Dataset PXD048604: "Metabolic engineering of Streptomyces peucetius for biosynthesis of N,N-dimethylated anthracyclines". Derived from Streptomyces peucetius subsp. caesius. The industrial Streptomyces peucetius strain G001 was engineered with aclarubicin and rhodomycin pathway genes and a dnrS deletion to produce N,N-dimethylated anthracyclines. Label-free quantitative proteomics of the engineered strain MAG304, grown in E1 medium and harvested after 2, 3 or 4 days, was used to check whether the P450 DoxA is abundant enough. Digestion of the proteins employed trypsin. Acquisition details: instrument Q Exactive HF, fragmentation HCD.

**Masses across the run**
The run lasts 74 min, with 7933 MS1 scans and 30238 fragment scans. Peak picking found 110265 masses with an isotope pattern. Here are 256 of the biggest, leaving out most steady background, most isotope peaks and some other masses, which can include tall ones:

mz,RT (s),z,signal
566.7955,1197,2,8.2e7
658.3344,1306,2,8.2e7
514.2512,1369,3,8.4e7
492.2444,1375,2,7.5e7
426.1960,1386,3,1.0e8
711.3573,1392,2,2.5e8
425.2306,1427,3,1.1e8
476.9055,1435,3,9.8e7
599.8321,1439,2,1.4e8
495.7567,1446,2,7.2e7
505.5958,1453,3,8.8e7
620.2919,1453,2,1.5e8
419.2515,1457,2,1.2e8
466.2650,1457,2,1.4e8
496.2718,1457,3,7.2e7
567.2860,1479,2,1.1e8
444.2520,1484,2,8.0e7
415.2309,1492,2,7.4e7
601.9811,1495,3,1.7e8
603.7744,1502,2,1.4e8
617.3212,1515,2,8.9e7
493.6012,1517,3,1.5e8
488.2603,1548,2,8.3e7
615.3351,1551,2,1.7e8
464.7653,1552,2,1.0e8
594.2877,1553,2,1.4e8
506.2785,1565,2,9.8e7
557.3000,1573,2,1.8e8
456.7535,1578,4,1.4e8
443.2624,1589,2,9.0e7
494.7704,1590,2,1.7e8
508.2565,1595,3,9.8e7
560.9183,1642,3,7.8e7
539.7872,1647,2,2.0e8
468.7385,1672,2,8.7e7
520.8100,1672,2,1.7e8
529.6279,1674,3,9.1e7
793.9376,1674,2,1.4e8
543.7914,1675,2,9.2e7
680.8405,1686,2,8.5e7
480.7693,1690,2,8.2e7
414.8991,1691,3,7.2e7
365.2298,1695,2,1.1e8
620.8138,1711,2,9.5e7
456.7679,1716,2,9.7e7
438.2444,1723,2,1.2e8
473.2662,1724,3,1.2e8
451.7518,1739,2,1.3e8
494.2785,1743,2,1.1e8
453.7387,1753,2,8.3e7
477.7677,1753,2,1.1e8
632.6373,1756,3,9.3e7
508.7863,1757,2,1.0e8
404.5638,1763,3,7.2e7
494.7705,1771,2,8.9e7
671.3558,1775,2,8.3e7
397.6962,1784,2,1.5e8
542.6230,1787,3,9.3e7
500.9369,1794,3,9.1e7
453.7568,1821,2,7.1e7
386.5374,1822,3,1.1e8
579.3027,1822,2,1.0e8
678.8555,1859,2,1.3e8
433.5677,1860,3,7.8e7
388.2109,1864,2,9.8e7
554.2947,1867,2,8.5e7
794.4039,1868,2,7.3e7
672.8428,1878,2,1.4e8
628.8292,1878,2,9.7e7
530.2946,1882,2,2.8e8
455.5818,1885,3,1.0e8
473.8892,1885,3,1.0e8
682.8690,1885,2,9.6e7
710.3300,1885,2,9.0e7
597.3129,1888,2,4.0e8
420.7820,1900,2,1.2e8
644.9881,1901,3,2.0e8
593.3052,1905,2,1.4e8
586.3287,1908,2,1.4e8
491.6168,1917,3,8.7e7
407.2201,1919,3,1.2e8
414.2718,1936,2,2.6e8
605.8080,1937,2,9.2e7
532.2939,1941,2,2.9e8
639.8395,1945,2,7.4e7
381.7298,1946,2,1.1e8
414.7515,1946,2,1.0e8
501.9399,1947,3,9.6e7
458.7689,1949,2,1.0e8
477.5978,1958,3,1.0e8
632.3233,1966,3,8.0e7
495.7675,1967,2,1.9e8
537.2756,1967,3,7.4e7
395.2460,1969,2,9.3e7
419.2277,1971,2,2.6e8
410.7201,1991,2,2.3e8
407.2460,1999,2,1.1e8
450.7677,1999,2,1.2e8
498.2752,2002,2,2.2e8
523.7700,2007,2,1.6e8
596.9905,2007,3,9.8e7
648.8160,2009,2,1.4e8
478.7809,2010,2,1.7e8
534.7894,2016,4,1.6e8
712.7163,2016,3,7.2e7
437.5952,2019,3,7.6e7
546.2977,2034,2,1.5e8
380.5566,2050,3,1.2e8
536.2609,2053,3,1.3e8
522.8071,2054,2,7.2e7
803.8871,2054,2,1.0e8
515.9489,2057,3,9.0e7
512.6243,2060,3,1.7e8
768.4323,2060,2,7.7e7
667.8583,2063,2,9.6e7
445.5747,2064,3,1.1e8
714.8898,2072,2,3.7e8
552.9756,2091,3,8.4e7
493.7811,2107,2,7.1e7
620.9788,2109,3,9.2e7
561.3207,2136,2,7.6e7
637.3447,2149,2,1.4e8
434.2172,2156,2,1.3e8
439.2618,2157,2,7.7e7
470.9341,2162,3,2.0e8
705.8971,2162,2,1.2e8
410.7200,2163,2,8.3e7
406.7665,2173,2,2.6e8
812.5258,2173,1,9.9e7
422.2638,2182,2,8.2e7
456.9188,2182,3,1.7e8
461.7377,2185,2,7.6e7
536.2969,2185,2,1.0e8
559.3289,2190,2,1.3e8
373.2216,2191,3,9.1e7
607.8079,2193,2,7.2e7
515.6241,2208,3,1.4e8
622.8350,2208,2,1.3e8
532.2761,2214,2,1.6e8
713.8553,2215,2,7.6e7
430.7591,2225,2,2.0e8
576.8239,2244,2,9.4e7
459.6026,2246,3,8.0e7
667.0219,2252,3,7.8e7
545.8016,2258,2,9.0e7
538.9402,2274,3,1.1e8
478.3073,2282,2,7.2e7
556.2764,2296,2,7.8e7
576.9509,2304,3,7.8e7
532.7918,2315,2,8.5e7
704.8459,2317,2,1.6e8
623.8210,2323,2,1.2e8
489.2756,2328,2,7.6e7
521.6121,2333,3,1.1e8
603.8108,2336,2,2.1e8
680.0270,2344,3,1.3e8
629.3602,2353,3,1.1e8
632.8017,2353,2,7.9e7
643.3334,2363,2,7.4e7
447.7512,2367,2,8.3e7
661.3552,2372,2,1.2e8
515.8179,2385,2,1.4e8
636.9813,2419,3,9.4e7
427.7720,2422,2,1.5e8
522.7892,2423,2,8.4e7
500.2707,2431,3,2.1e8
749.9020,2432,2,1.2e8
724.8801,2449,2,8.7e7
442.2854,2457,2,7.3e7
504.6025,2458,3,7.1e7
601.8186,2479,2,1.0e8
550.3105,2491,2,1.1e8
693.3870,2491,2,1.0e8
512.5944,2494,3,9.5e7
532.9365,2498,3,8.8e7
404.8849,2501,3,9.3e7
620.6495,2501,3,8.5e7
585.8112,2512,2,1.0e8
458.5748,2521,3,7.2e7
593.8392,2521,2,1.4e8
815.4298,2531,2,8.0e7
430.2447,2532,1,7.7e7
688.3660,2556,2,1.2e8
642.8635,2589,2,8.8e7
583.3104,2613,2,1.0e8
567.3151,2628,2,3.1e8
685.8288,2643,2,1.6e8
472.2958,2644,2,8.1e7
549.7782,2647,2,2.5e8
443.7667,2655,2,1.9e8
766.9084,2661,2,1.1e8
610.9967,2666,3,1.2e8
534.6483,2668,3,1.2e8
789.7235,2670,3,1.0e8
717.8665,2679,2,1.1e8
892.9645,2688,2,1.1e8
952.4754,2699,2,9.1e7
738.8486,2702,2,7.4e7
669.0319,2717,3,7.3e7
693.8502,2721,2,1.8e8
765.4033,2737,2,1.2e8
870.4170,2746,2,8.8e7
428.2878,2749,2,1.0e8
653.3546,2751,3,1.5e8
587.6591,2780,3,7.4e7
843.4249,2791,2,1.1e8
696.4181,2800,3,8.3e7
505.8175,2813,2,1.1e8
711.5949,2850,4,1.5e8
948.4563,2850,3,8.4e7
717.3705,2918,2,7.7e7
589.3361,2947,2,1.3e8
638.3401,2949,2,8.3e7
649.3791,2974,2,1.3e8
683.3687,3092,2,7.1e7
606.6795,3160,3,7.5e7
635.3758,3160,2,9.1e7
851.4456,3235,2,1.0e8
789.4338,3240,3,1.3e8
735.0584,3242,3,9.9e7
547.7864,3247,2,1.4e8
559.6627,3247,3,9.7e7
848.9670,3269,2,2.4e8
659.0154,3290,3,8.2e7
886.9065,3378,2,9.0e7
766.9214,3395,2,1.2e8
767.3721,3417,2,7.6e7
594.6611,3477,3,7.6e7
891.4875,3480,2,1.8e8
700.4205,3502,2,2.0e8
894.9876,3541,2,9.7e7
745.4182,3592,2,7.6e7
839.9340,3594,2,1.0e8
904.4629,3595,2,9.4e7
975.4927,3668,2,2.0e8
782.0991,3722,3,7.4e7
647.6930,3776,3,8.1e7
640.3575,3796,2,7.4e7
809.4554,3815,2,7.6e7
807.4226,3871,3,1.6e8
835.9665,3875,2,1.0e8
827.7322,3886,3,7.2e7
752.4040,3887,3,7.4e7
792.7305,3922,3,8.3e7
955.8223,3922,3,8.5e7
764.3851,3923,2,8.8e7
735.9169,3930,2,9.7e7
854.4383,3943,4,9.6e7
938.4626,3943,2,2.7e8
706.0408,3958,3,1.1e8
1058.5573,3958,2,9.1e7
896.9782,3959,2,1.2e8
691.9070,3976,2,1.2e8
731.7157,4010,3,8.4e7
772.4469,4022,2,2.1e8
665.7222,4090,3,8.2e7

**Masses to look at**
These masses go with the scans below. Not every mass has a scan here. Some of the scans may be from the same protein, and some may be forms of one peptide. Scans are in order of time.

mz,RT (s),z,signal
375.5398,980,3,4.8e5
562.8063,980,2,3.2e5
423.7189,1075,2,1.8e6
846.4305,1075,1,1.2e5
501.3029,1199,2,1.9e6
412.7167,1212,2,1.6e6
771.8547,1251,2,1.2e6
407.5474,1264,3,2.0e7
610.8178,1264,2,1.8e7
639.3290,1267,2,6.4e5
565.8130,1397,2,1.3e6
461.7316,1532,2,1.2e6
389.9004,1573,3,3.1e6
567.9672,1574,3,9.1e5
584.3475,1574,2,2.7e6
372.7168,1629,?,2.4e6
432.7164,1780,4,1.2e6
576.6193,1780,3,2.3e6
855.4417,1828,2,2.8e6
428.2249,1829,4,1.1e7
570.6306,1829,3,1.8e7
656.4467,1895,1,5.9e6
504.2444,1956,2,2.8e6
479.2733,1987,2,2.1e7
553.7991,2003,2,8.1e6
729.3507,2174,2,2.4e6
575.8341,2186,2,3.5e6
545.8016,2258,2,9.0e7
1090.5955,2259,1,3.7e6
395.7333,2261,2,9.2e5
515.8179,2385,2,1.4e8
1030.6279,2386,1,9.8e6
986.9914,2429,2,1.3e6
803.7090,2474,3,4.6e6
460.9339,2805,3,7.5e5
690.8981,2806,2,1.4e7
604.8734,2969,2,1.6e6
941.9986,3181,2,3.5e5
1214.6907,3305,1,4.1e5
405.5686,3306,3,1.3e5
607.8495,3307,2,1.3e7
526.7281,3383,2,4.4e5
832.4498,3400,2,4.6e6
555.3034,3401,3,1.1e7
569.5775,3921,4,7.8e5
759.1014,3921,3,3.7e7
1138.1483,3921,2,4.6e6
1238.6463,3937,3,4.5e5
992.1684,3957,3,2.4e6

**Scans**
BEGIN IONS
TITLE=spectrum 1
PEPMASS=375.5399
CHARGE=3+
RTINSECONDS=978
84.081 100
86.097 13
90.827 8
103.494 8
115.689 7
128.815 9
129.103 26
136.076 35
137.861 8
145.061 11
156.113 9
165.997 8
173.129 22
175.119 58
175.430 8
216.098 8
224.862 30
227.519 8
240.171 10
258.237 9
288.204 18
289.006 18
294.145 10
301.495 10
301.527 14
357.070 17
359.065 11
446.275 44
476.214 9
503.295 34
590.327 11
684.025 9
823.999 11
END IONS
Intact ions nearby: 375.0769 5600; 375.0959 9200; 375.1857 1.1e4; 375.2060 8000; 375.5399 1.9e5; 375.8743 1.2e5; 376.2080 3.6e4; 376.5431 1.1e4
Call: KKYDSGASIR, probability 99%
Source protein: Helix-turn-helix domain-containing protein (OGH68_08015, A0ABY6I597)
Explained peaks:
175.12: y_1
288.20: y_2
446.28: y_4
503.30: y_5
590.33: y_6
129.10: b_2^2
240.17: b_2-NH3
145.06: internal SG
216.10: internal SGA
84.08: imm(K-NH3)
86.10: imm(L/I)
136.08: imm(Y)

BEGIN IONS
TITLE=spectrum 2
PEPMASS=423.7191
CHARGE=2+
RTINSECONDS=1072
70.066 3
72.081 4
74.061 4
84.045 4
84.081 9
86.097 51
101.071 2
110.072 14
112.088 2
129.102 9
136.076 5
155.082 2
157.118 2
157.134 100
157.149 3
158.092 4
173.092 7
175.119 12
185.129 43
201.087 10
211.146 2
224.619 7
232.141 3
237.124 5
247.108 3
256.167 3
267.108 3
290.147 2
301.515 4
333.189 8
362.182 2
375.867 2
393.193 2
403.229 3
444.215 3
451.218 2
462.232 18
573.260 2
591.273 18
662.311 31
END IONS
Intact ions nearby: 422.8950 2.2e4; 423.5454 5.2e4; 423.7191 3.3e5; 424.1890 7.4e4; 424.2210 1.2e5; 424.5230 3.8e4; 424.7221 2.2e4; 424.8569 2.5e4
Call: ALAEETGR, probability 99%
Source protein: Helix-turn-helix domain-containing protein (OGH68_08015, A0ABY6I597)
Explained peaks:
175.12: y_1
232.14: y_2
333.19: y_3
462.23: y_4
591.27: y_5
662.31: y_6
185.13: b_2
256.17: b_3
158.09: y_1-NH3
444.22: y_4-H2O
573.26: y_5-H2O
157.13: a_2
173.09: internal AE-CO
201.09: internal AE
74.06: imm(T)
84.05: imm(E-H2O)
86.10: imm(L/I)
112.09: imm(R-NH3)

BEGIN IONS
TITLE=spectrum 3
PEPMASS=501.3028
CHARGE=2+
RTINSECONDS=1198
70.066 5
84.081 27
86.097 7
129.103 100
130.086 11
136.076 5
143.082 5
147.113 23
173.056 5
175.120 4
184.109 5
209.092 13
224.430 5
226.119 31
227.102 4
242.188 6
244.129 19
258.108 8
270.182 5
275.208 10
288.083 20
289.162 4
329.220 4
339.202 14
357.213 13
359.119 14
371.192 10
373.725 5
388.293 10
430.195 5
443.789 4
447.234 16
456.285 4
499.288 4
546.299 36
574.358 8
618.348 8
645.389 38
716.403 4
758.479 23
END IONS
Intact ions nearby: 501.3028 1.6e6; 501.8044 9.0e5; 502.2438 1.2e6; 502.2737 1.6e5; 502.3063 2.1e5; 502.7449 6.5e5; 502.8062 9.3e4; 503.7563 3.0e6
Call: DKLAADLKK, probability 99%
Source protein: Helix-turn-helix domain-containing protein (OGH68_08015, A0ABY6I597)
Explained peaks:
147.11: y_1
275.21: y_2
388.29: y_3
574.36: y_5
645.39: y_6
758.48: y_7
443.79: y_8^2
244.13: b_2
357.21: b_3
499.29: b_5
129.10: y_1-H2O
130.09: y_1-NH3
226.12: b_2-H2O
227.10: b_2-NH3
339.20: b_3-H2O
329.22: a_3
143.08: internal AA
242.19: internal KL
258.11: internal AAD
371.19: internal LAAD
84.08: imm(K-NH3)
86.10: imm(L/I)
Likely co-fragmented peptide: DGDAVVSAGGR/2 at m/z 502.24, with b_2 173.06, y_1 175.12, b_3 288.08, y_3 289.16, b_4 359.12, y_5 447.23, y_6 546.30, y_8 716.40

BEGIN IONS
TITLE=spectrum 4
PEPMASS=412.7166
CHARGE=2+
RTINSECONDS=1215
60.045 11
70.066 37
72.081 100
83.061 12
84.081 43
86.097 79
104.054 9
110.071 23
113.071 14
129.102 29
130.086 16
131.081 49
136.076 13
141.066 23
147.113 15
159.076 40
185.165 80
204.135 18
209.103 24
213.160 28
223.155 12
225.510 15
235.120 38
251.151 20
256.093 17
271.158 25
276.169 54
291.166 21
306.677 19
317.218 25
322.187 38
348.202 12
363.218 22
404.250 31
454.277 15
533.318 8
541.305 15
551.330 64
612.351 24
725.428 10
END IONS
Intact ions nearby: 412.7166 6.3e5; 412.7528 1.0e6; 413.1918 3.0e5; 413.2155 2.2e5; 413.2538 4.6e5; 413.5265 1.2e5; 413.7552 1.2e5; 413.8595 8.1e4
Call: no reliable match

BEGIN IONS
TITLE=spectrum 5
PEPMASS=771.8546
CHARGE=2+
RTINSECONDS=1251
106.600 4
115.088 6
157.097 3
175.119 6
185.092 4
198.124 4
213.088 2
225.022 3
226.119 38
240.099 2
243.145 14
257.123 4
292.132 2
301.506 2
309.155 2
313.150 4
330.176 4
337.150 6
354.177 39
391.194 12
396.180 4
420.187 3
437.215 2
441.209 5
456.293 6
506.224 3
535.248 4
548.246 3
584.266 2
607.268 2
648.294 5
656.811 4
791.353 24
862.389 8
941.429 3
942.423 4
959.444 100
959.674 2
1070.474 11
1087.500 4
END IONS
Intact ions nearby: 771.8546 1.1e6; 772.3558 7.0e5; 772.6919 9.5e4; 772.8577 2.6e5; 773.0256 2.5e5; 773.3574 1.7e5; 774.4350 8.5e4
Call: [Acetyl]-TSPQQPAPSTDSER, probability 99%
Explained peaks:
175.12: y_1
391.19: y_3
506.22: y_4
607.27: y_5
791.35: y_7
396.18: y_7^2
862.39: y_8
959.44: y_9
1087.50: y_10
656.81: y_12^2
584.27: b_5
941.43: y_9-H2O
942.42: y_9-NH3
1070.47: y_10-NH3
535.25: y_10-H2O^2
648.29: y_12-NH3^2
213.09: b_2-H2O
157.10: internal SP-CO
185.09: internal SP
198.12: internal PQ-CO
226.12: internal PQ
257.12: internal QQ
313.15: internal SPQ
354.18: internal PQQ
441.21: internal SPQQ

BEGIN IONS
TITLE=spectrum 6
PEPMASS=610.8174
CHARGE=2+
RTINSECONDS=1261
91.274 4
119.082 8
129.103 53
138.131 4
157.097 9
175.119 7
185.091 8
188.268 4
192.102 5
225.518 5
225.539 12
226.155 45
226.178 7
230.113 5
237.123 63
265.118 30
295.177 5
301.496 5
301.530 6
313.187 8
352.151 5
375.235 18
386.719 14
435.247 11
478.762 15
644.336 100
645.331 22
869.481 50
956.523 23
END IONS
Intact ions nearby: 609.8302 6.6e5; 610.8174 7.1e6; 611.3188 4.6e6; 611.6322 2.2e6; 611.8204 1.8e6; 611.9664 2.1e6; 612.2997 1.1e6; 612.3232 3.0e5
Call: TYSPKPGDVTR, probability 99%
Source protein: Large ribosomal subunit protein uL13 (rplM, A0ABY6IAY3)
Explained peaks:
175.12: y_1
375.24: y_3
644.34: y_6
386.72: y_7^2
869.48: y_8
435.25: y_8^2
956.52: y_9
478.76: y_9^2
265.12: b_2
352.15: b_3
237.12: a_2
157.10: internal SP-CO
185.09: internal SP
226.16: internal PK
295.18: internal SPK-H2O
313.19: internal SPK

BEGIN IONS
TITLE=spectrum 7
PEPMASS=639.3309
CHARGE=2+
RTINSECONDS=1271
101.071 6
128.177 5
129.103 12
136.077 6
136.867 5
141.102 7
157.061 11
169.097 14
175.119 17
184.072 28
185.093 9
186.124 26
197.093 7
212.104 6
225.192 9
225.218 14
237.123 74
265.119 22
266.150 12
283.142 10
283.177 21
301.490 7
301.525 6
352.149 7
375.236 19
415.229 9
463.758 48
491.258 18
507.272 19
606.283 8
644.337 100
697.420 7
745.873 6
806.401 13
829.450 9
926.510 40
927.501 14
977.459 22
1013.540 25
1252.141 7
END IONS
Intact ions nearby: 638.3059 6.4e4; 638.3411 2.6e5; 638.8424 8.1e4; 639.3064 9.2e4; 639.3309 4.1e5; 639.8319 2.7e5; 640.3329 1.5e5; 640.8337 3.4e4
Compared with scan 6, this peptide measures about 57.03 Da heavier. Recurring here: scan 6's b_2, b_3, y_1, y_3 and y_6. Moved by the same mass, divided by the ion's charge: scan 6's y_7^2 to 415.23, y_8 to 926.51, y_8^2 to 463.76, y_9 to 1013.54, y_9^2 to 507.27.
Call: TYSPK[Carbamidomethyl]PGDVTR, probability 75%
Source protein: Large ribosomal subunit protein uL13 (rplM, A0ABY6IAY3), if the peptide is right
Explained peaks:
175.12: y_1
375.24: y_3
644.34: y_6
829.45: y_7
415.23: y_7^2
926.51: y_8
463.76: y_8^2
1013.54: y_9
507.27: y_9^2
265.12: b_2
352.15: b_3
237.12: a_2
185.09: internal SP
283.18: internal PK[Carbamidomethyl]
136.08: imm(Y)

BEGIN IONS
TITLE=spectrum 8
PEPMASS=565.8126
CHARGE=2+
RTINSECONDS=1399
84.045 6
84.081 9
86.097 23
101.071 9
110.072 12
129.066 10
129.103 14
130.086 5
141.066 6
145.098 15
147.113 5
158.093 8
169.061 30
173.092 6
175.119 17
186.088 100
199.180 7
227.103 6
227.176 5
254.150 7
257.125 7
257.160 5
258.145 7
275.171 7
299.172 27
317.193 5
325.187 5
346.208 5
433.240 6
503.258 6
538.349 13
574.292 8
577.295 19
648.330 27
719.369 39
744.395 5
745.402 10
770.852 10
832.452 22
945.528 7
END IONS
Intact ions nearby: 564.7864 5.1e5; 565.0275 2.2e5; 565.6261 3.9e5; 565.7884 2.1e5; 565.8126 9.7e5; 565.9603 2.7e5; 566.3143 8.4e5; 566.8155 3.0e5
Call: GQILAAGSSAQK, probability 99%
Source protein: Phosphate-binding protein (pstS, A0ABY6I9Z3)
Explained peaks:
147.11: y_1
275.17: y_2
346.21: y_3
433.24: y_4
577.30: y_6
648.33: y_7
719.37: y_8
832.45: y_9
945.53: y_10
186.09: b_2
299.17: b_3
129.10: y_1-H2O
130.09: y_1-NH3
257.16: y_2-H2O
258.15: y_2-NH3
169.06: b_2-NH3
158.09: a_2
129.07: internal AG
199.18: internal IL-CO
227.18: internal IL
84.05: imm(Q-NH3)
84.08: imm(K-NH3)
86.10: imm(L/I)
101.07: imm(Q)

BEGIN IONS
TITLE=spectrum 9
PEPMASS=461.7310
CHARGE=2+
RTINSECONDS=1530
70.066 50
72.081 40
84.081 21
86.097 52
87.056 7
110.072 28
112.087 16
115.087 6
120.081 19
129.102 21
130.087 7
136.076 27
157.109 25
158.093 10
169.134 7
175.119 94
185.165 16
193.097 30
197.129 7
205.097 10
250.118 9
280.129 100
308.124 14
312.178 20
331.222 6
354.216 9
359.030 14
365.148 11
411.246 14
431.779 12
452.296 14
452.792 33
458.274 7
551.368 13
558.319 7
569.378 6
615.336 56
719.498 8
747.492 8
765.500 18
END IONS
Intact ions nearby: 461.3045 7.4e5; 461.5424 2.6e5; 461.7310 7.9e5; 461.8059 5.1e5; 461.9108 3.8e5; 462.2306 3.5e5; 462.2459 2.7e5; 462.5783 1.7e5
Call: [Carbamidomethyl]-SYGFVHR, probability 65%
Source protein: Helix-turn-helix domain-containing protein (OGH68_08015, A0ABY6I597), if the peptide is right
Explained peaks:
175.12: y_1
312.18: y_2
411.25: y_3
558.32: y_4
615.34: y_5
308.12: b_2
365.15: b_3
157.11: y_1-H2O
158.09: y_1-NH3
280.13: a_2
205.10: internal GF
72.08: imm(V)
110.07: imm(H)
112.09: imm(R-NH3)
120.08: imm(F)
136.08: imm(Y)

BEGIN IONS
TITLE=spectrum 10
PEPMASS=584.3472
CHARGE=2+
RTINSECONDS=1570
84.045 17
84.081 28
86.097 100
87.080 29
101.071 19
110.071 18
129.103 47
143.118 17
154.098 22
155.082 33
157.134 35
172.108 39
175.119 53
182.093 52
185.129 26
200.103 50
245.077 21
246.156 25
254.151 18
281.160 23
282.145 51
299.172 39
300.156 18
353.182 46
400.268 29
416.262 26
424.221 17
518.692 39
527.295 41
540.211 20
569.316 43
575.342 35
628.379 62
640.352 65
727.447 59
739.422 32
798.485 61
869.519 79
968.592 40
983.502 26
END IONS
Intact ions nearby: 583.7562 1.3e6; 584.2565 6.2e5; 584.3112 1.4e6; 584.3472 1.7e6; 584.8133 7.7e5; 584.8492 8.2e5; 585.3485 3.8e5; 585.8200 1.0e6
Call: QAVAAVIDRPK, probability 99%
Explained peaks:
400.27: y_3
628.38: y_5
727.45: y_6
798.49: y_7
869.52: y_8
968.59: y_9
200.10: b_2
299.17: b_3
129.10: y_1-H2O
182.09: b_2-H2O
281.16: b_3-H2O
282.15: b_3-NH3
353.18: b_4-NH3
424.22: b_5-NH3
101.07: a_1
172.11: a_2
575.34: p-H2O^2
84.05: imm(Q-NH3)
84.08: imm(K-NH3)
86.10: imm(L/I)
Likely co-fragmented peptide: IADEVAGHLSR/2 at m/z 584.31, with y_1 175.12, b_2 185.13, b_3 300.16, y_5 569.32, y_6 640.35, y_7 739.42

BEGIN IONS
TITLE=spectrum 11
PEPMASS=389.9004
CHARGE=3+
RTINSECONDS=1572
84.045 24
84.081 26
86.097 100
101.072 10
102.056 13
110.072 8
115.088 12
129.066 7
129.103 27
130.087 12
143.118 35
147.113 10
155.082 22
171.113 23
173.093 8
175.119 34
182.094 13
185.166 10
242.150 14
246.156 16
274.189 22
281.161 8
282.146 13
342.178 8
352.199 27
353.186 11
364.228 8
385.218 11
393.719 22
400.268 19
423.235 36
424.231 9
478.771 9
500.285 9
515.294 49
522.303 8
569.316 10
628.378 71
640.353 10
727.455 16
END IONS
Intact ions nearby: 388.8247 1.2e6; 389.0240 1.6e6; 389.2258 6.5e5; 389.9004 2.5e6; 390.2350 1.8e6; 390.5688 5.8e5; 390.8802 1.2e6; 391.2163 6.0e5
Same neutral mass as scan 10, at another charge and at about the same time. The peaks in common include that scan's y_3, y_5 and y_6.
Call: QAVAAVIDRPK, probability 99%
Explained peaks:
147.11: y_1
400.27: y_3
515.29: y_4
628.38: y_5
727.46: y_6
364.23: y_6^2
129.10: y_1-H2O
130.09: y_1-NH3
182.09: b_2-H2O
281.16: b_3-H2O
282.15: b_3-NH3
352.20: b_4-H2O
353.19: b_4-NH3
423.24: b_5-H2O
522.30: b_6-H2O
101.07: a_1
143.12: internal AV-CO
171.11: internal AV
242.15: internal AVA
385.22: internal IDR
84.05: imm(Q-NH3)
84.08: imm(K-NH3)
86.10: imm(L/I)

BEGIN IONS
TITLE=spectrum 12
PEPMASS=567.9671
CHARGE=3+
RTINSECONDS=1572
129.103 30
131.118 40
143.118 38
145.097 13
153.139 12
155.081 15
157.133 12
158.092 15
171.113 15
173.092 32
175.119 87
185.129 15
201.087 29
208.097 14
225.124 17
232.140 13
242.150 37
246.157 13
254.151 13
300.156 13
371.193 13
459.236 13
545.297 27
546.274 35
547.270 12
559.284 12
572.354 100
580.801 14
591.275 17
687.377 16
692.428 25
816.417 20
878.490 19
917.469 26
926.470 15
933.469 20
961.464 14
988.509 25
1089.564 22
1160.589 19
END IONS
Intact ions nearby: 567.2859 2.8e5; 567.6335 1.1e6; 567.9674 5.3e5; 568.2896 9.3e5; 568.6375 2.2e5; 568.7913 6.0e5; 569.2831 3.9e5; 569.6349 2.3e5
Call: LQEAVATATEDPTKAR with an M+1 precursor, probability 99%
Explained peaks:
175.12: y_1
246.16: y_2
572.35: y_5
687.38: y_6
816.42: y_7
917.47: y_8
459.24: y_8^2
988.51: y_9
1089.56: y_10
1160.59: y_11
580.80: y_11^2
242.15: b_2
371.19: b_3
158.09: y_1-NH3
225.12: b_2-NH3
143.12: internal AV-CO
145.10: internal AT-CO
155.08: internal AT-H2O
171.11: internal AV
173.09: internal AT
201.09: internal EA
300.16: internal EAV

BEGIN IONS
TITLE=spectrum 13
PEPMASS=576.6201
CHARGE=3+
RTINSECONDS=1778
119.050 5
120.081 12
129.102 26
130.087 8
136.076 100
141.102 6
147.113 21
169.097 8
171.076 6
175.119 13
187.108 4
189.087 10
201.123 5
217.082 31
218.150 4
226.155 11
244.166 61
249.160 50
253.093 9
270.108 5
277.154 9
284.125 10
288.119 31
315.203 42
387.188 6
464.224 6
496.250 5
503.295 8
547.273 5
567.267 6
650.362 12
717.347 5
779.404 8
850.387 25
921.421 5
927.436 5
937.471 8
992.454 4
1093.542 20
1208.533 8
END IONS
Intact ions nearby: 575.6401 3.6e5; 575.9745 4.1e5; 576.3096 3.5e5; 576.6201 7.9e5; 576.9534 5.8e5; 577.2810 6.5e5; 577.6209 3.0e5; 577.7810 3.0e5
Call: YLSEAAPADWKHDPK, probability 90%
Source protein: Phosphate-binding protein (pstS, A0ABY6I9Z3)
Explained peaks:
147.11: y_1
244.17: y_2
496.25: y_4
1093.54: y_9
547.27: y_9^2
277.15: b_2
129.10: y_1-H2O
130.09: y_1-NH3
226.16: y_2-H2O
717.35: y_13-H2O^2
249.16: a_2
141.10: internal AP-CO
169.10: internal AP
189.09: internal SE-CO
201.12: internal LS
217.08: internal SE
253.09: internal HD
270.11: internal SEA-H2O
284.13: internal PAD
288.12: internal SEA
567.27: internal DWKH
136.08: imm(Y)

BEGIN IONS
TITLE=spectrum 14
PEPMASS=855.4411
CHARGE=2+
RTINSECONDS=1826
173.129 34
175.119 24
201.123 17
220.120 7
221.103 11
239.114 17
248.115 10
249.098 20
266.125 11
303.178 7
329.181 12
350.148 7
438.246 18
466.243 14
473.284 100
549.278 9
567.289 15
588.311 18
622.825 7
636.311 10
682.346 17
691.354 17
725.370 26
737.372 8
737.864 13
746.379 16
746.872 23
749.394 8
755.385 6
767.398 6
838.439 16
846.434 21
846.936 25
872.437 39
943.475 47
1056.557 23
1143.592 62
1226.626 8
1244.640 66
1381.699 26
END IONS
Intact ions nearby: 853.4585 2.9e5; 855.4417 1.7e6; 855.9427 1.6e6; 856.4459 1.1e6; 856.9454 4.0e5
Call: TVQHTSLAFHDGLQR, probability 99%
Explained peaks:
175.12: y_1
303.18: y_2
473.28: y_4
588.31: y_5
725.37: y_6
872.44: y_7
943.48: y_8
1056.56: y_9
1143.59: y_10
1244.64: y_11
622.83: y_11^2
1381.70: y_12
691.35: y_12^2
755.39: y_13^2
201.12: b_2
329.18: b_3
466.24: b_4
567.29: b_5
838.44: b_8
1226.63: y_11-H2O
682.35: y_12-H2O^2
746.38: y_13-H2O^2
746.87: y_13-NH3^2
549.28: b_5-H2O
636.31: b_6-H2O
749.39: b_7-H2O
173.13: a_2
438.25: a_4
846.43: p-H2O^2
221.10: internal HT-H2O
239.11: internal HT
266.13: internal QH
846.94: p-H2O^2+i

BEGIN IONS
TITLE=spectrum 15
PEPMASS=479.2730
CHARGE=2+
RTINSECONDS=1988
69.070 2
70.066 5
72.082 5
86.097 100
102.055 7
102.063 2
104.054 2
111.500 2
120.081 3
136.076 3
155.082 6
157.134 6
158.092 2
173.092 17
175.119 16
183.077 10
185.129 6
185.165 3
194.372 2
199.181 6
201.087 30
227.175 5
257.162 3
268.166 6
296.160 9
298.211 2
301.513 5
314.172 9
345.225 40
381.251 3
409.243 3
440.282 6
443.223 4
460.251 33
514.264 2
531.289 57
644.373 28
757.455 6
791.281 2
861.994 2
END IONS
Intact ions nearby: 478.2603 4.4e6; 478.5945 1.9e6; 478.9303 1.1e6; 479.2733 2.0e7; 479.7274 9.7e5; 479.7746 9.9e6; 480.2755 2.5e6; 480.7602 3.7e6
Call: EALLDIQR, probability 75%
Explained peaks:
175.12: y_1
531.29: y_4
644.37: y_5
757.46: y_6
201.09: b_2
314.17: b_3
158.09: y_1-NH3
514.26: y_4-NH3
183.08: b_2-H2O
296.16: b_3-H2O
409.24: b_4-H2O
102.06: a_1
173.09: a_2
157.13: internal AL-CO
185.13: internal AL
199.18: internal LL-CO
227.18: internal LL
298.21: internal ALL
86.10: imm(L/I)

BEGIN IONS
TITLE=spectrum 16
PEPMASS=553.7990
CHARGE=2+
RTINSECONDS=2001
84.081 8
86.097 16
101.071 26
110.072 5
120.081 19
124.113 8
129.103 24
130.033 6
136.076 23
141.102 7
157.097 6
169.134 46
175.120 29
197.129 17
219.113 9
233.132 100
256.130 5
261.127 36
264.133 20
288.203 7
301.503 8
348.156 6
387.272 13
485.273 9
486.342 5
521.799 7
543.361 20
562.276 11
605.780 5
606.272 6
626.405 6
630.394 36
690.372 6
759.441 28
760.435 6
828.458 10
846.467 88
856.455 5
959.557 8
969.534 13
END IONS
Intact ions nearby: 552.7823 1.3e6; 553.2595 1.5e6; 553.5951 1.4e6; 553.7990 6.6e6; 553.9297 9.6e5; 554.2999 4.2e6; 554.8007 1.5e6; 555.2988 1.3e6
Call: M[Oxidation]LSESGVVLR, probability 99%
Source protein: Helix-turn-helix domain-containing protein (OGH68_08015, A0ABY6I597)
Explained peaks:
175.12: y_1
288.20: y_2
387.27: y_3
486.34: y_4
543.36: y_5
630.39: y_6
759.44: y_7
846.47: y_8
959.56: y_9
261.13: b_2
348.16: b_3
828.46: y_8-H2O
197.13: b_2-CH4SO
233.13: a_2
521.80: p-CH4SO^2
129.10: internal GV-CO
157.10: internal GV
86.10: imm(L/I)

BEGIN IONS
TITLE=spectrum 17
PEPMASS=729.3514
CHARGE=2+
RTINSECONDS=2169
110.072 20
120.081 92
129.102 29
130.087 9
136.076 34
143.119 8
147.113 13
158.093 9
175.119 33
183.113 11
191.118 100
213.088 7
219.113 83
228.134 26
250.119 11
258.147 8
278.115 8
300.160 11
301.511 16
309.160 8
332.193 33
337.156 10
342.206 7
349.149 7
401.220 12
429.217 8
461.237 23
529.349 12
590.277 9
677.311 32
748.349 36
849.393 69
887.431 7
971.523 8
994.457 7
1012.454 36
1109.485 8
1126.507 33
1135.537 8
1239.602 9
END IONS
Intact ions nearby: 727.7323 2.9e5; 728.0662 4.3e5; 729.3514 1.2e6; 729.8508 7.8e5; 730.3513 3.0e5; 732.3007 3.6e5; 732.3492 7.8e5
Call: AFLNYTASEEGQK, probability 99%
Source protein: Phosphate-binding protein (pstS, A0ABY6I9Z3)
Explained peaks:
147.11: y_1
461.24: y_4
590.28: y_5
677.31: y_6
748.35: y_7
849.39: y_8
1012.45: y_9
1239.60: y_11
219.11: b_2
332.19: b_3
1126.51: b_10
129.10: y_1-H2O
130.09: y_1-NH3
258.15: y_2-NH3
994.46: y_9-H2O
429.22: b_4-NH3
1109.49: b_10-NH3
191.12: a_2
228.13: internal LN
250.12: internal NY-CO
278.12: internal NY
120.08: imm(F)
136.08: imm(Y)

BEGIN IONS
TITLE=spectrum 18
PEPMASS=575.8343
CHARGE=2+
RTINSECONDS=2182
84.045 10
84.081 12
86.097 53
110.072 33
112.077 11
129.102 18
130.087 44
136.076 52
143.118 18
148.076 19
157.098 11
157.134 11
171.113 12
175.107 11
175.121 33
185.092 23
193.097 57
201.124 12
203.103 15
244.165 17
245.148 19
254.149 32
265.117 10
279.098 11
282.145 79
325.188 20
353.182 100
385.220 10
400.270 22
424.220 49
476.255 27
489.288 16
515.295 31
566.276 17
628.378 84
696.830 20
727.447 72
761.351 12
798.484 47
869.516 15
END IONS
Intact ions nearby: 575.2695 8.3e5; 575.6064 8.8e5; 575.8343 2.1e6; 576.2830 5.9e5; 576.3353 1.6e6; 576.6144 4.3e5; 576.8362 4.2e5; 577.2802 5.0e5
Compared with scan 11, the neutral mass is about 17.03 Da lighter. Shared peaks include scan 11's y_3, y_4, y_5 and y_6.
Call: [Gln->pyro-Glu]-QAVAAVIDRPK, probability 99%
Explained peaks:
244.17: y_2
400.27: y_3
515.30: y_4
628.38: y_5
727.45: y_6
798.48: y_7
869.52: y_8
282.15: b_3
353.18: b_4
424.22: b_5
129.10: y_1-H2O
130.09: y_1-NH3
265.12: b_3-NH3
84.05: a_1
254.15: a_3
325.19: a_4
143.12: internal AV-CO
171.11: internal AV
385.22: internal IDR
84.08: imm(K-NH3)
86.10: imm(L/I)

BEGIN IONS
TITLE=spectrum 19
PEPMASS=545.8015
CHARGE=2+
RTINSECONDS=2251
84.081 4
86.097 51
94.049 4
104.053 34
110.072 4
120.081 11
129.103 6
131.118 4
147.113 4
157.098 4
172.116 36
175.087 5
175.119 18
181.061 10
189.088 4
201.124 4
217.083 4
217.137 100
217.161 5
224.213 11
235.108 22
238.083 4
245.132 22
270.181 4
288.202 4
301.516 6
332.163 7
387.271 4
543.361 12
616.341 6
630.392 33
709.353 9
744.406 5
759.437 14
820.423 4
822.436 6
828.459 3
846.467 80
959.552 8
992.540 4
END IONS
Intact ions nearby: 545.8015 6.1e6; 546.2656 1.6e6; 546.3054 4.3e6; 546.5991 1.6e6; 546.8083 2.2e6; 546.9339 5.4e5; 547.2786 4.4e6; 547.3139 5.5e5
Compared with scan 16, the neutral mass is about 15.99 Da lighter. The peaks in common include that scan's y_1, y_2, y_3, y_5, y_6, y_7, y_8 and y_9. Shifted by that mass: scan 16's b_2 to 245.13, b_3 to 332.16.
Call: MLSESGVVLR, probability 99%
Source protein: Helix-turn-helix domain-containing protein (OGH68_08015, A0ABY6I597)
Explained peaks:
175.12: y_1
288.20: y_2
387.27: y_3
543.36: y_5
630.39: y_6
759.44: y_7
846.47: y_8
959.55: y_9
245.13: b_2
332.16: b_3
828.46: y_8-H2O
217.14: a_2
129.10: internal GV-CO
157.10: internal GV
189.09: internal SE-CO
201.12: internal LS
217.08: internal SE
86.10: imm(L/I)
104.05: imm(M)

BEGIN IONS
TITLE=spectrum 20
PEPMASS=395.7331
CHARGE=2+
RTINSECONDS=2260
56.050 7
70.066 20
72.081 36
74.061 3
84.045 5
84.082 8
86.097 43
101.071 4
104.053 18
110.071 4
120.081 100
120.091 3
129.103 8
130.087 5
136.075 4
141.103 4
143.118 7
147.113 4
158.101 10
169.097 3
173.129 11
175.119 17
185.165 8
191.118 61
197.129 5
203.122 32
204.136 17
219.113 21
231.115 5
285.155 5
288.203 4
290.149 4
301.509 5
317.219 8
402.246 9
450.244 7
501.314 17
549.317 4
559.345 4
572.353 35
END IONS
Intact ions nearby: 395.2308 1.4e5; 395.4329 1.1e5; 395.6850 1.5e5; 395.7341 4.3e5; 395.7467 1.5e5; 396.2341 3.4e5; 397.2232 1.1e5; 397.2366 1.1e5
Call: AFAVNLR, probability 99%
Explained peaks:
175.12: y_1
288.20: y_2
402.25: y_3
501.31: y_4
572.35: y_5
219.11: b_2
290.15: b_3
191.12: a_2
285.16: internal AVN
72.08: imm(V)
86.10: imm(L/I)
120.08: imm(F)

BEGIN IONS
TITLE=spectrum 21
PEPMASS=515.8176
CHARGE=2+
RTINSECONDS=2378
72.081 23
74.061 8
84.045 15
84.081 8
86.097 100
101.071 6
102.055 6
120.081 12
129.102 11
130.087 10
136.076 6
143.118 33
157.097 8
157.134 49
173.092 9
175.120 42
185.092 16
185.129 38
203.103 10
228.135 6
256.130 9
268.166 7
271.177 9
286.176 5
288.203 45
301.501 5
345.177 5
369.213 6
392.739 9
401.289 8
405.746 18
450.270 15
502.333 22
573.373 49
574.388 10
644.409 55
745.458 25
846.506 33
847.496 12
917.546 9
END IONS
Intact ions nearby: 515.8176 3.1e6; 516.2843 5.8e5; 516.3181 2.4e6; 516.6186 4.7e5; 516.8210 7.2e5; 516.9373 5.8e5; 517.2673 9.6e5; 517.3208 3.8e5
Call: LATTAATLLR, probability 99%
Source protein: Large ribosomal subunit protein uL13 (rplM, A0ABY6IAY3)
Explained peaks:
175.12: y_1
288.20: y_2
401.29: y_3
502.33: y_4
573.37: y_5
644.41: y_6
745.46: y_7
846.51: y_8
917.55: y_9
185.13: b_2
286.18: b_3
271.18: y_2-NH3
450.27: y_9-H2O^2
268.17: b_3-H2O
369.21: b_4-H2O
157.13: a_2
173.09: internal AT
185.09: internal TT-H2O
203.10: internal TT
345.18: internal ATTA
74.06: imm(T)
86.10: imm(L/I)

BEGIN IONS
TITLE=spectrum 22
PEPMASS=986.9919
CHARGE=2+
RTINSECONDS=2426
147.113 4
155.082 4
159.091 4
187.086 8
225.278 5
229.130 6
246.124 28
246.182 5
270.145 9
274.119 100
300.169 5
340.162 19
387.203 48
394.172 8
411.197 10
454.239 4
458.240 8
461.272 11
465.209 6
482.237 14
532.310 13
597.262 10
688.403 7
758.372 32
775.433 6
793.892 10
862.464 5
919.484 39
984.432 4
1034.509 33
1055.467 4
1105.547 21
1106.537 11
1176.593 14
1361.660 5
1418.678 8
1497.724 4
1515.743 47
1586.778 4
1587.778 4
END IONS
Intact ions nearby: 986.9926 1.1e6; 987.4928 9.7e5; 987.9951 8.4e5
Call: SWLAPGGQAAN[Deamidated]GSSGVASQVK, probability 99%
Source protein: Phosphate-binding protein (pstS, A0ABY6I9Z3)
Explained peaks:
147.11: y_1
246.18: y_2
461.27: y_4
532.31: y_5
688.40: y_7
775.43: y_8
862.46: y_9
919.48: y_10
1034.51: y_11
1105.55: y_12
1176.59: y_13
1361.66: y_15
1418.68: y_16
1515.74: y_17
758.37: y_17^2
1586.78: y_18
793.89: y_18^2
274.12: b_2
387.20: b_3
458.24: b_4
1497.72: y_17-H2O
246.12: a_2
155.08: internal PG
300.17: internal WL
340.16: internal PGGQ
411.20: internal PGGQA
482.24: internal PGGQAA
159.09: imm(W)
1587.78: y_18+i

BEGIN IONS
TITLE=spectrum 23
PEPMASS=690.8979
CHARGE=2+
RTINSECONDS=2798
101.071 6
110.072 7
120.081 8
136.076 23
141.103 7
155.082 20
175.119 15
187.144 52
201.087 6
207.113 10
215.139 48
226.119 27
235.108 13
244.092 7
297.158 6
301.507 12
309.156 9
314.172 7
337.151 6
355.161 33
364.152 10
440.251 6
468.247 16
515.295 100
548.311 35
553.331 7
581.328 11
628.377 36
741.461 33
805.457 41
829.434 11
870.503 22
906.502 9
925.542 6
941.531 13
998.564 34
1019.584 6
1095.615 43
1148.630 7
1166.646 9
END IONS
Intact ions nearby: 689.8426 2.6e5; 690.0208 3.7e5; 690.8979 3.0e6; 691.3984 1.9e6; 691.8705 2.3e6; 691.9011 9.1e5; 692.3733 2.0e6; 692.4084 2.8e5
Call: TLAPGAELLPAATR, probability 99%
Explained peaks:
175.12: y_1
515.30: y_5
628.38: y_6
741.46: y_7
870.50: y_8
998.56: y_10
1095.62: y_11
548.31: y_11^2
1166.65: y_12
215.14: b_2
440.25: b_5
187.14: a_2
155.08: internal PG
201.09: internal AE
226.12: internal APG
297.16: internal APGA
314.17: internal AEL
355.16: internal PGAE
468.25: internal PGAEL
581.33: internal PGAELL
Likely co-fragmented peptide: YAELTPIVGTYR/2 at m/z 691.87, with b_2 235.11, b_3 364.15, y_7 805.46, y_8 906.50, y_9 1019.58, y_10 1148.63

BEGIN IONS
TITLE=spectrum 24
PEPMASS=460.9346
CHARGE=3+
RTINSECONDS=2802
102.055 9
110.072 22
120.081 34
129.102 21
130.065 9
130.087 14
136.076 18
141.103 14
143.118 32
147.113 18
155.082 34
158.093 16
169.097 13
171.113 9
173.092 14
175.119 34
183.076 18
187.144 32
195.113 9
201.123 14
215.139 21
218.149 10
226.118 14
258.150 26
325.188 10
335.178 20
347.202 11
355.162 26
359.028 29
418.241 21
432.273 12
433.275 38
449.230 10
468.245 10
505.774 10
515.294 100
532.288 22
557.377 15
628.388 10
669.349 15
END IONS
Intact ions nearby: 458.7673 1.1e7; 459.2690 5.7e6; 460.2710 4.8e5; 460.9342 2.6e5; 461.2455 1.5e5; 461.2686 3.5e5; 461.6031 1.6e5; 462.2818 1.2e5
The same neutral mass as scan 23, at another charge and at about the same time. Shared peaks include scan 23's b_2, y_1, y_5 and y_6.
Call: TLAPGAELLPAATR, probability 90%
Explained peaks:
175.12: y_1
347.20: y_3
418.24: y_4
515.29: y_5
258.15: y_5^2
628.39: y_6
215.14: b_2
158.09: y_1-NH3
187.14: a_2
226.12: internal APG
355.16: internal PGAE
468.25: internal PGAEL
102.06: imm(E)

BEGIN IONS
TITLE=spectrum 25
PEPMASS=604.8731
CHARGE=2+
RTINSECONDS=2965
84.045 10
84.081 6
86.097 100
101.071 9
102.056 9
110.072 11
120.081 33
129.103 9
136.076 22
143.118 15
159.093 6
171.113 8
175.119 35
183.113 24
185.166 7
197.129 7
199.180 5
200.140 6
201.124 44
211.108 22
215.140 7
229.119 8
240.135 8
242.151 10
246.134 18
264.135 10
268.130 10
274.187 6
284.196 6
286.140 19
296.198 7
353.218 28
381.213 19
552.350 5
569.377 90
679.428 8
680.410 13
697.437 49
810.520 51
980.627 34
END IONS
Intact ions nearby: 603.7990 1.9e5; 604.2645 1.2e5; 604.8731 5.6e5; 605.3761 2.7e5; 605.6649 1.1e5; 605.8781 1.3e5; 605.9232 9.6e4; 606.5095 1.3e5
Call: EVGLLQPVVVR, probability 99%
Source protein: ParB/RepB/Spo0J family partition protein (OGH68_18600, A0ABY6I8H0)
Explained peaks:
175.12: y_1
274.19: y_2
569.38: y_5
697.44: y_6
810.52: y_7
980.63: y_9
229.12: b_2
286.14: b_3
552.35: y_5-NH3
680.41: y_6-NH3
211.11: b_2-H2O
268.13: b_3-H2O
381.21: b_4-H2O
102.06: a_1
201.12: a_2
143.12: internal GL-CO
171.11: internal GL
197.13: internal PV
242.15: internal LQ
284.20: internal GLL
296.20: internal PVV
84.05: imm(E-H2O)
86.10: imm(L/I)
101.07: imm(Q)

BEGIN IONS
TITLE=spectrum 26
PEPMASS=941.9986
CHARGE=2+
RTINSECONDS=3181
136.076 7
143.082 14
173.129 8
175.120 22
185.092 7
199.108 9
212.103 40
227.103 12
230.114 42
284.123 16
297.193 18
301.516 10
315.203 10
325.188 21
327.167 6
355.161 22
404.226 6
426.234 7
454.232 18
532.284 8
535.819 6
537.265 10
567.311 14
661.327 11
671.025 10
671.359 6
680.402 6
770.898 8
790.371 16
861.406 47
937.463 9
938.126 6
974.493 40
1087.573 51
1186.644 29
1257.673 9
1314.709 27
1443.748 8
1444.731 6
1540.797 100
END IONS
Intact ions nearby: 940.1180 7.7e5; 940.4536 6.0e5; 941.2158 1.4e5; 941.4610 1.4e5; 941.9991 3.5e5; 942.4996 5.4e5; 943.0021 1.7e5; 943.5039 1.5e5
Call: AASLPEGAVLIAEEQTAGR, probability 99%
Explained peaks:
175.12: y_1
404.23: y_4
532.28: y_5
661.33: y_6
790.37: y_7
861.41: y_8
974.49: y_9
1087.57: y_10
1186.64: y_11
1257.67: y_12
1314.71: y_13
1443.75: y_14
1540.80: y_15
770.90: y_15^2
143.08: b_2
230.11: b_3
212.10: b_3-H2O
325.19: b_4-H2O
199.11: internal PE-CO
227.10: internal PE
284.12: internal PEG
355.16: internal PEGA
454.23: internal PEGAV
567.31: internal PEGAVL

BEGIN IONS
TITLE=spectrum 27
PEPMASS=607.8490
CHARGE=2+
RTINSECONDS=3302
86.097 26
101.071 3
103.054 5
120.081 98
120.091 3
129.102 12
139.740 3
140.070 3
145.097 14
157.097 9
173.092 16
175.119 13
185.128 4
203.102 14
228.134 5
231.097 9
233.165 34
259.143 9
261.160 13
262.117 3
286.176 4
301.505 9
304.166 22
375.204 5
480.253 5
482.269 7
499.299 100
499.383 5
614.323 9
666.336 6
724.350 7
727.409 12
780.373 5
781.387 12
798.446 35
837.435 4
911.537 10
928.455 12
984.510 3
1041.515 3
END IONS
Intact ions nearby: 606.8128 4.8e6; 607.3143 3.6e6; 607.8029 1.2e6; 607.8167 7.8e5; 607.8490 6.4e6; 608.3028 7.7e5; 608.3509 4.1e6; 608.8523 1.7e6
Call: GVFIALDPNIR, probability 99%
Explained peaks:
175.12: y_1
499.30: y_4
614.32: y_5
727.41: y_6
798.45: y_7
911.54: y_8
157.10: b_2
304.17: b_3
482.27: y_4-NH3
129.10: a_2
185.13: internal IA
228.13: internal NI
233.17: internal FI-CO
261.16: internal FI
86.10: imm(L/I)
120.08: imm(F)

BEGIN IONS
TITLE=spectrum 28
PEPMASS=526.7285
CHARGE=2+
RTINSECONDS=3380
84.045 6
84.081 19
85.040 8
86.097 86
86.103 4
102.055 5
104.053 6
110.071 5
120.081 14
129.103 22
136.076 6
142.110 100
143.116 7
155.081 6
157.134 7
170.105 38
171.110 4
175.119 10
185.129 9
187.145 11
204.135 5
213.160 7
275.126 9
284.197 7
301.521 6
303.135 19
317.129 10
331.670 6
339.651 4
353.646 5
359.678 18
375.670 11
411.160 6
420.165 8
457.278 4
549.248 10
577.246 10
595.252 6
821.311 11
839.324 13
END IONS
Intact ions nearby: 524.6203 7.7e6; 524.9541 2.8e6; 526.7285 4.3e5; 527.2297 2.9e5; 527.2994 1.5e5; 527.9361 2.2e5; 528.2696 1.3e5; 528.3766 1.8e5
Call: unidentified

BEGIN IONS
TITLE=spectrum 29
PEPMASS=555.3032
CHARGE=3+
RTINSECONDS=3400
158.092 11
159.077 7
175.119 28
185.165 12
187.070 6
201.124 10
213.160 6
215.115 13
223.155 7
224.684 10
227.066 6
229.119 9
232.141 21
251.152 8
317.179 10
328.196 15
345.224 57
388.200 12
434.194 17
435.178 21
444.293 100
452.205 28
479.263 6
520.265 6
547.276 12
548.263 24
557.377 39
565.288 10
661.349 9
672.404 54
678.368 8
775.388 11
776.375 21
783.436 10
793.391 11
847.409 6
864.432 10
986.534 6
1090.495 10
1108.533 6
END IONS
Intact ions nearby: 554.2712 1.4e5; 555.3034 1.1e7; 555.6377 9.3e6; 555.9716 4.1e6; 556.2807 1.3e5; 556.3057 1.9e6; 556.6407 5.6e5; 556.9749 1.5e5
Call: QWHIIDAQDIVLGR, probability 99%
Source protein: Large ribosomal subunit protein uL13 (rplM, A0ABY6IAY3)
Explained peaks:
175.12: y_1
232.14: y_2
345.22: y_3
444.29: y_4
557.38: y_5
672.40: y_6
986.53: y_9
452.21: b_3
565.29: b_4
678.37: b_5
864.43: b_7
158.09: y_1-NH3
215.12: y_2-NH3
328.20: y_3-NH3
783.44: y_7-NH3
434.19: b_3-H2O
435.18: b_3-NH3
547.28: b_4-H2O
548.26: b_4-NH3
661.35: b_5-NH3
775.39: b_6-H2O
776.38: b_6-NH3
388.20: b_6-H2O^2
847.41: b_7-NH3
1090.50: b_9-NH3
159.08: internal DA-CO
185.17: internal IV-CO
187.07: internal DA
201.12: internal ID-CO
213.16: internal IV
223.16: internal HI-CO
229.12: internal ID
251.15: internal HI
479.26: internal HIID

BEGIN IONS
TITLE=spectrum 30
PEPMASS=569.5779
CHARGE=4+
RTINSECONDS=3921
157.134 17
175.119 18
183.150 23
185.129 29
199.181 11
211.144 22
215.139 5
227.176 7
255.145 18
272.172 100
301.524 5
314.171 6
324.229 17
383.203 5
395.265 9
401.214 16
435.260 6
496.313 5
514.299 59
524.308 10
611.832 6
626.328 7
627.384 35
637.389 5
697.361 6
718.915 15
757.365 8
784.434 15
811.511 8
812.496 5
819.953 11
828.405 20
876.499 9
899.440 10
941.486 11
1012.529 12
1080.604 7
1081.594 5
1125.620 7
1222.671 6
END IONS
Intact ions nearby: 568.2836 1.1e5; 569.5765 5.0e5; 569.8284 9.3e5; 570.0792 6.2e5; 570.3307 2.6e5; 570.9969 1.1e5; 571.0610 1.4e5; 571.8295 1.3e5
Call: LAEPLLAMSIRPGDALLLEPR, probability 99%
Explained peaks:
175.12: y_1
272.17: y_2
401.21: y_3
514.30: y_4
627.38: y_5
811.51: y_7
1080.60: y_10
718.92: y_13^2
784.43: y_14^2
819.95: y_15^2
876.50: y_16^2
1081.59: y_20^2
185.13: b_2
314.17: b_3
524.31: b_5
637.39: b_6
255.15: y_2-NH3
383.20: y_3-H2O
157.13: a_2
496.31: a_5
183.15: internal PL-CO
199.18: internal LL-CO
211.14: internal PL
227.18: internal LL
324.23: internal PLL
395.27: internal PLLA

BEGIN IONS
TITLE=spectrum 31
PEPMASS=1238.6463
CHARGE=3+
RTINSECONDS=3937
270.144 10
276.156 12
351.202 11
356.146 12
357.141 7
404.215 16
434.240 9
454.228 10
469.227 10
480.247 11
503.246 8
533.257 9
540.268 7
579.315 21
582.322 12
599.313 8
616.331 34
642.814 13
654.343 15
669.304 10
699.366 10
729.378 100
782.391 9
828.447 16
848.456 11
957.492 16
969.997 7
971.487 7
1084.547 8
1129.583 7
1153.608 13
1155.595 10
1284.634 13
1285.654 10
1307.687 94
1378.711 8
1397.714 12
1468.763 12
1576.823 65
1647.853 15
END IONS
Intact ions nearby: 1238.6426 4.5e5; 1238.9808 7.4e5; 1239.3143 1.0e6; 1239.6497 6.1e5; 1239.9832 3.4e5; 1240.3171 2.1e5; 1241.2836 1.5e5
Call: SESAKLPEELAELAATLNAQAPTAPGPVEVPVEGAKE, probability 99%
Explained peaks:
276.16: y_2
404.22: y_4
533.26: y_5
729.38: y_7
828.45: y_8
957.49: y_9
1153.61: y_11
1307.69: y_13
654.34: y_13^2
1378.71: y_14
1576.82: y_16
1647.85: y_17
503.25: b_5
616.33: b_6
1084.55: b_10
1155.60: b_11
1284.63: b_12
642.81: b_12^2
1397.71: b_13
699.37: b_13^2
1468.76: b_14
970.00: b_19^2
357.14: b_4-H2O
599.31: b_6-NH3
270.14: internal APT
351.20: internal PGPV
356.15: internal PEE
454.23: internal PVEGA
469.23: internal LPEE
480.25: internal PGPVE
540.27: internal PEELA
579.32: internal PGPVEV
582.32: internal PVEGAK
669.30: internal PEELAE

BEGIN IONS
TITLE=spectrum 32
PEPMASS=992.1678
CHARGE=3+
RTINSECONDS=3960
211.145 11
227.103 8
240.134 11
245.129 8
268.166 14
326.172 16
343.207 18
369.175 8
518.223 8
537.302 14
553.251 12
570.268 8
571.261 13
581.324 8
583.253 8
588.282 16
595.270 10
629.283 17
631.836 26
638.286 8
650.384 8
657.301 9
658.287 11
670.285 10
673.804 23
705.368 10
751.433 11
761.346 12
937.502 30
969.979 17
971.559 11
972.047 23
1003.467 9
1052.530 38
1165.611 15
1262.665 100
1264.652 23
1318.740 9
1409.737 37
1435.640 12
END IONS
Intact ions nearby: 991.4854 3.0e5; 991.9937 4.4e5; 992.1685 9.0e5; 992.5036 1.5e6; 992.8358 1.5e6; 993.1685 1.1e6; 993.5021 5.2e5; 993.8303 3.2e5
Call: ATIGNMSP[Oxidation]EFGSTAAIFPIDGETLNYLK with an M+1 precursor, probability 70%; or ATIGNM[Oxidation]SPEFGSTAAIFPIDGETLNYLK with an M+1 precursor, probability 15%
Too few site-determining ions to place the modification firmly.
Explained peaks (best match):
537.30: y_4
650.38: y_5
751.43: y_6
937.50: y_8
1052.53: y_9
1165.61: y_10
1262.67: y_11
631.84: y_11^2
1409.74: y_12
705.37: y_12^2
588.28: b_6
268.17: b_3-H2O
570.27: b_6-H2O
571.26: b_6-NH3
657.30: b_7-H2O
658.29: b_7-NH3
211.15: internal PI
245.13: internal FP
326.17: internal PID

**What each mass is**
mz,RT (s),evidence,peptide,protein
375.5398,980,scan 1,KKYDSGASIR,Helix-turn-helix domain-containing protein (A0ABY6I597)
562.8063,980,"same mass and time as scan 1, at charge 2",KKYDSGASIR,Helix-turn-helix domain-containing protein (A0ABY6I597)
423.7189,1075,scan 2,ALAEETGR,Helix-turn-helix domain-containing protein (A0ABY6I597)
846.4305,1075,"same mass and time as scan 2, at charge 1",ALAEETGR,Helix-turn-helix domain-containing protein (A0ABY6I597)
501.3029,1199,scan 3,DKLAADLKK,Helix-turn-helix domain-containing protein (A0ABY6I597)
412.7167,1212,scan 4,unknown,-
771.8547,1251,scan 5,[Acetyl]-TSPQQPAPSTDSER,-
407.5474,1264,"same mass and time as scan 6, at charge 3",TYSPKPGDVTR,rplM
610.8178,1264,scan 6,TYSPKPGDVTR,rplM
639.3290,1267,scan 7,TYSPK[Carbamidomethyl]PGDVTR (uncertain),"rplM, if the peptide is right"
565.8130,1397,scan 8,GQILAAGSSAQK,pstS
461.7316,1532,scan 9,[Carbamidomethyl]-SYGFVHR (uncertain),"Helix-turn-helix domain-containing protein (A0ABY6I597), if the peptide is right"
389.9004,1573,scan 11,QAVAAVIDRPK,-
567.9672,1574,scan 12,LQEAVATATEDPTKAR with an M+1 precursor,-
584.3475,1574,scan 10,QAVAAVIDRPK,-
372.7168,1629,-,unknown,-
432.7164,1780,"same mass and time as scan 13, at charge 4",YLSEAAPADWKHDPK,pstS
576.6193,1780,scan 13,YLSEAAPADWKHDPK,pstS
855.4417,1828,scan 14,TVQHTSLAFHDGLQR,-
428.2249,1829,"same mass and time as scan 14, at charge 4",TVQHTSLAFHDGLQR,-
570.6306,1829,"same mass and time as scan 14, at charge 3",TVQHTSLAFHDGLQR,-
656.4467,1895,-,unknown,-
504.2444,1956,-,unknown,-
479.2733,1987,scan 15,EALLDIQR (uncertain),-
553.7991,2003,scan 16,M[Oxidation]LSESGVVLR,Helix-turn-helix domain-containing protein (A0ABY6I597)
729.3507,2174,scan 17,AFLNYTASEEGQK,pstS
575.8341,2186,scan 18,[Gln->pyro-Glu]-QAVAAVIDRPK,-
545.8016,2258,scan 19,MLSESGVVLR,Helix-turn-helix domain-containing protein (A0ABY6I597)
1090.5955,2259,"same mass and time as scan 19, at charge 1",MLSESGVVLR,Helix-turn-helix domain-containing protein (A0ABY6I597)
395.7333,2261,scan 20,AFAVNLR,-
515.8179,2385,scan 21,LATTAATLLR,rplM
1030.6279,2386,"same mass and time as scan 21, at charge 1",LATTAATLLR,rplM
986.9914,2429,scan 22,SWLAPGGQAAN[Deamidated]GSSGVASQVK,pstS
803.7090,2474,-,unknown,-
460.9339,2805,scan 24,TLAPGAELLPAATR,-
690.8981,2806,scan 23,TLAPGAELLPAATR,-
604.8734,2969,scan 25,EVGLLQPVVVR,ParB/RepB/Spo0J family partition protein (A0ABY6I8H0)
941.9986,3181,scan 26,AASLPEGAVLIAEEQTAGR,-
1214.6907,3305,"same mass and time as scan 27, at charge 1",GVFIALDPNIR,-
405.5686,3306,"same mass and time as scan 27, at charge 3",GVFIALDPNIR,-
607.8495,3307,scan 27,GVFIALDPNIR,-
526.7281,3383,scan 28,unknown,-
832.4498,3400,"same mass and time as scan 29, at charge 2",QWHIIDAQDIVLGR,rplM
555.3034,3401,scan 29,QWHIIDAQDIVLGR,rplM
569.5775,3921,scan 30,LAEPLLAMSIRPGDALLLEPR,-
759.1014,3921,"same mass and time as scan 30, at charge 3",LAEPLLAMSIRPGDALLLEPR,-
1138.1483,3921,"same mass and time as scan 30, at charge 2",LAEPLLAMSIRPGDALLLEPR,-
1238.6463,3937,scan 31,SESAKLPEELAELAATLNAQAPTAPGPVEVPVEGAKE,-
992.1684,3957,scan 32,ATIGNMSP[Oxidation]EFGSTAAIFPIDGETLNYLK with an M+1 precursor (site uncertain),-

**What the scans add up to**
- Scans 1, 2, 3, 16 and 19: 4 peptides of Helix-turn-helix domain-containing protein (OGH68_08015, A0ABY6I597). These scans cover residues 17-42 and 50-59 of its 73 residues. Scan 9 may belong here too.
- Scans 6, 21 and 29: 3 peptides of Large ribosomal subunit protein uL13 (rplM, A0ABY6IAY3). These scans cover residues 3-37 of its 147 residues. Scan 7 may belong here too.
- Scans 8, 13, 17 and 22: 4 peptides of Phosphate-binding protein (pstS, A0ABY6I9Z3). These scans cover residues 57-68, 209-223, 226-246 and 340-352 of its 378 residues.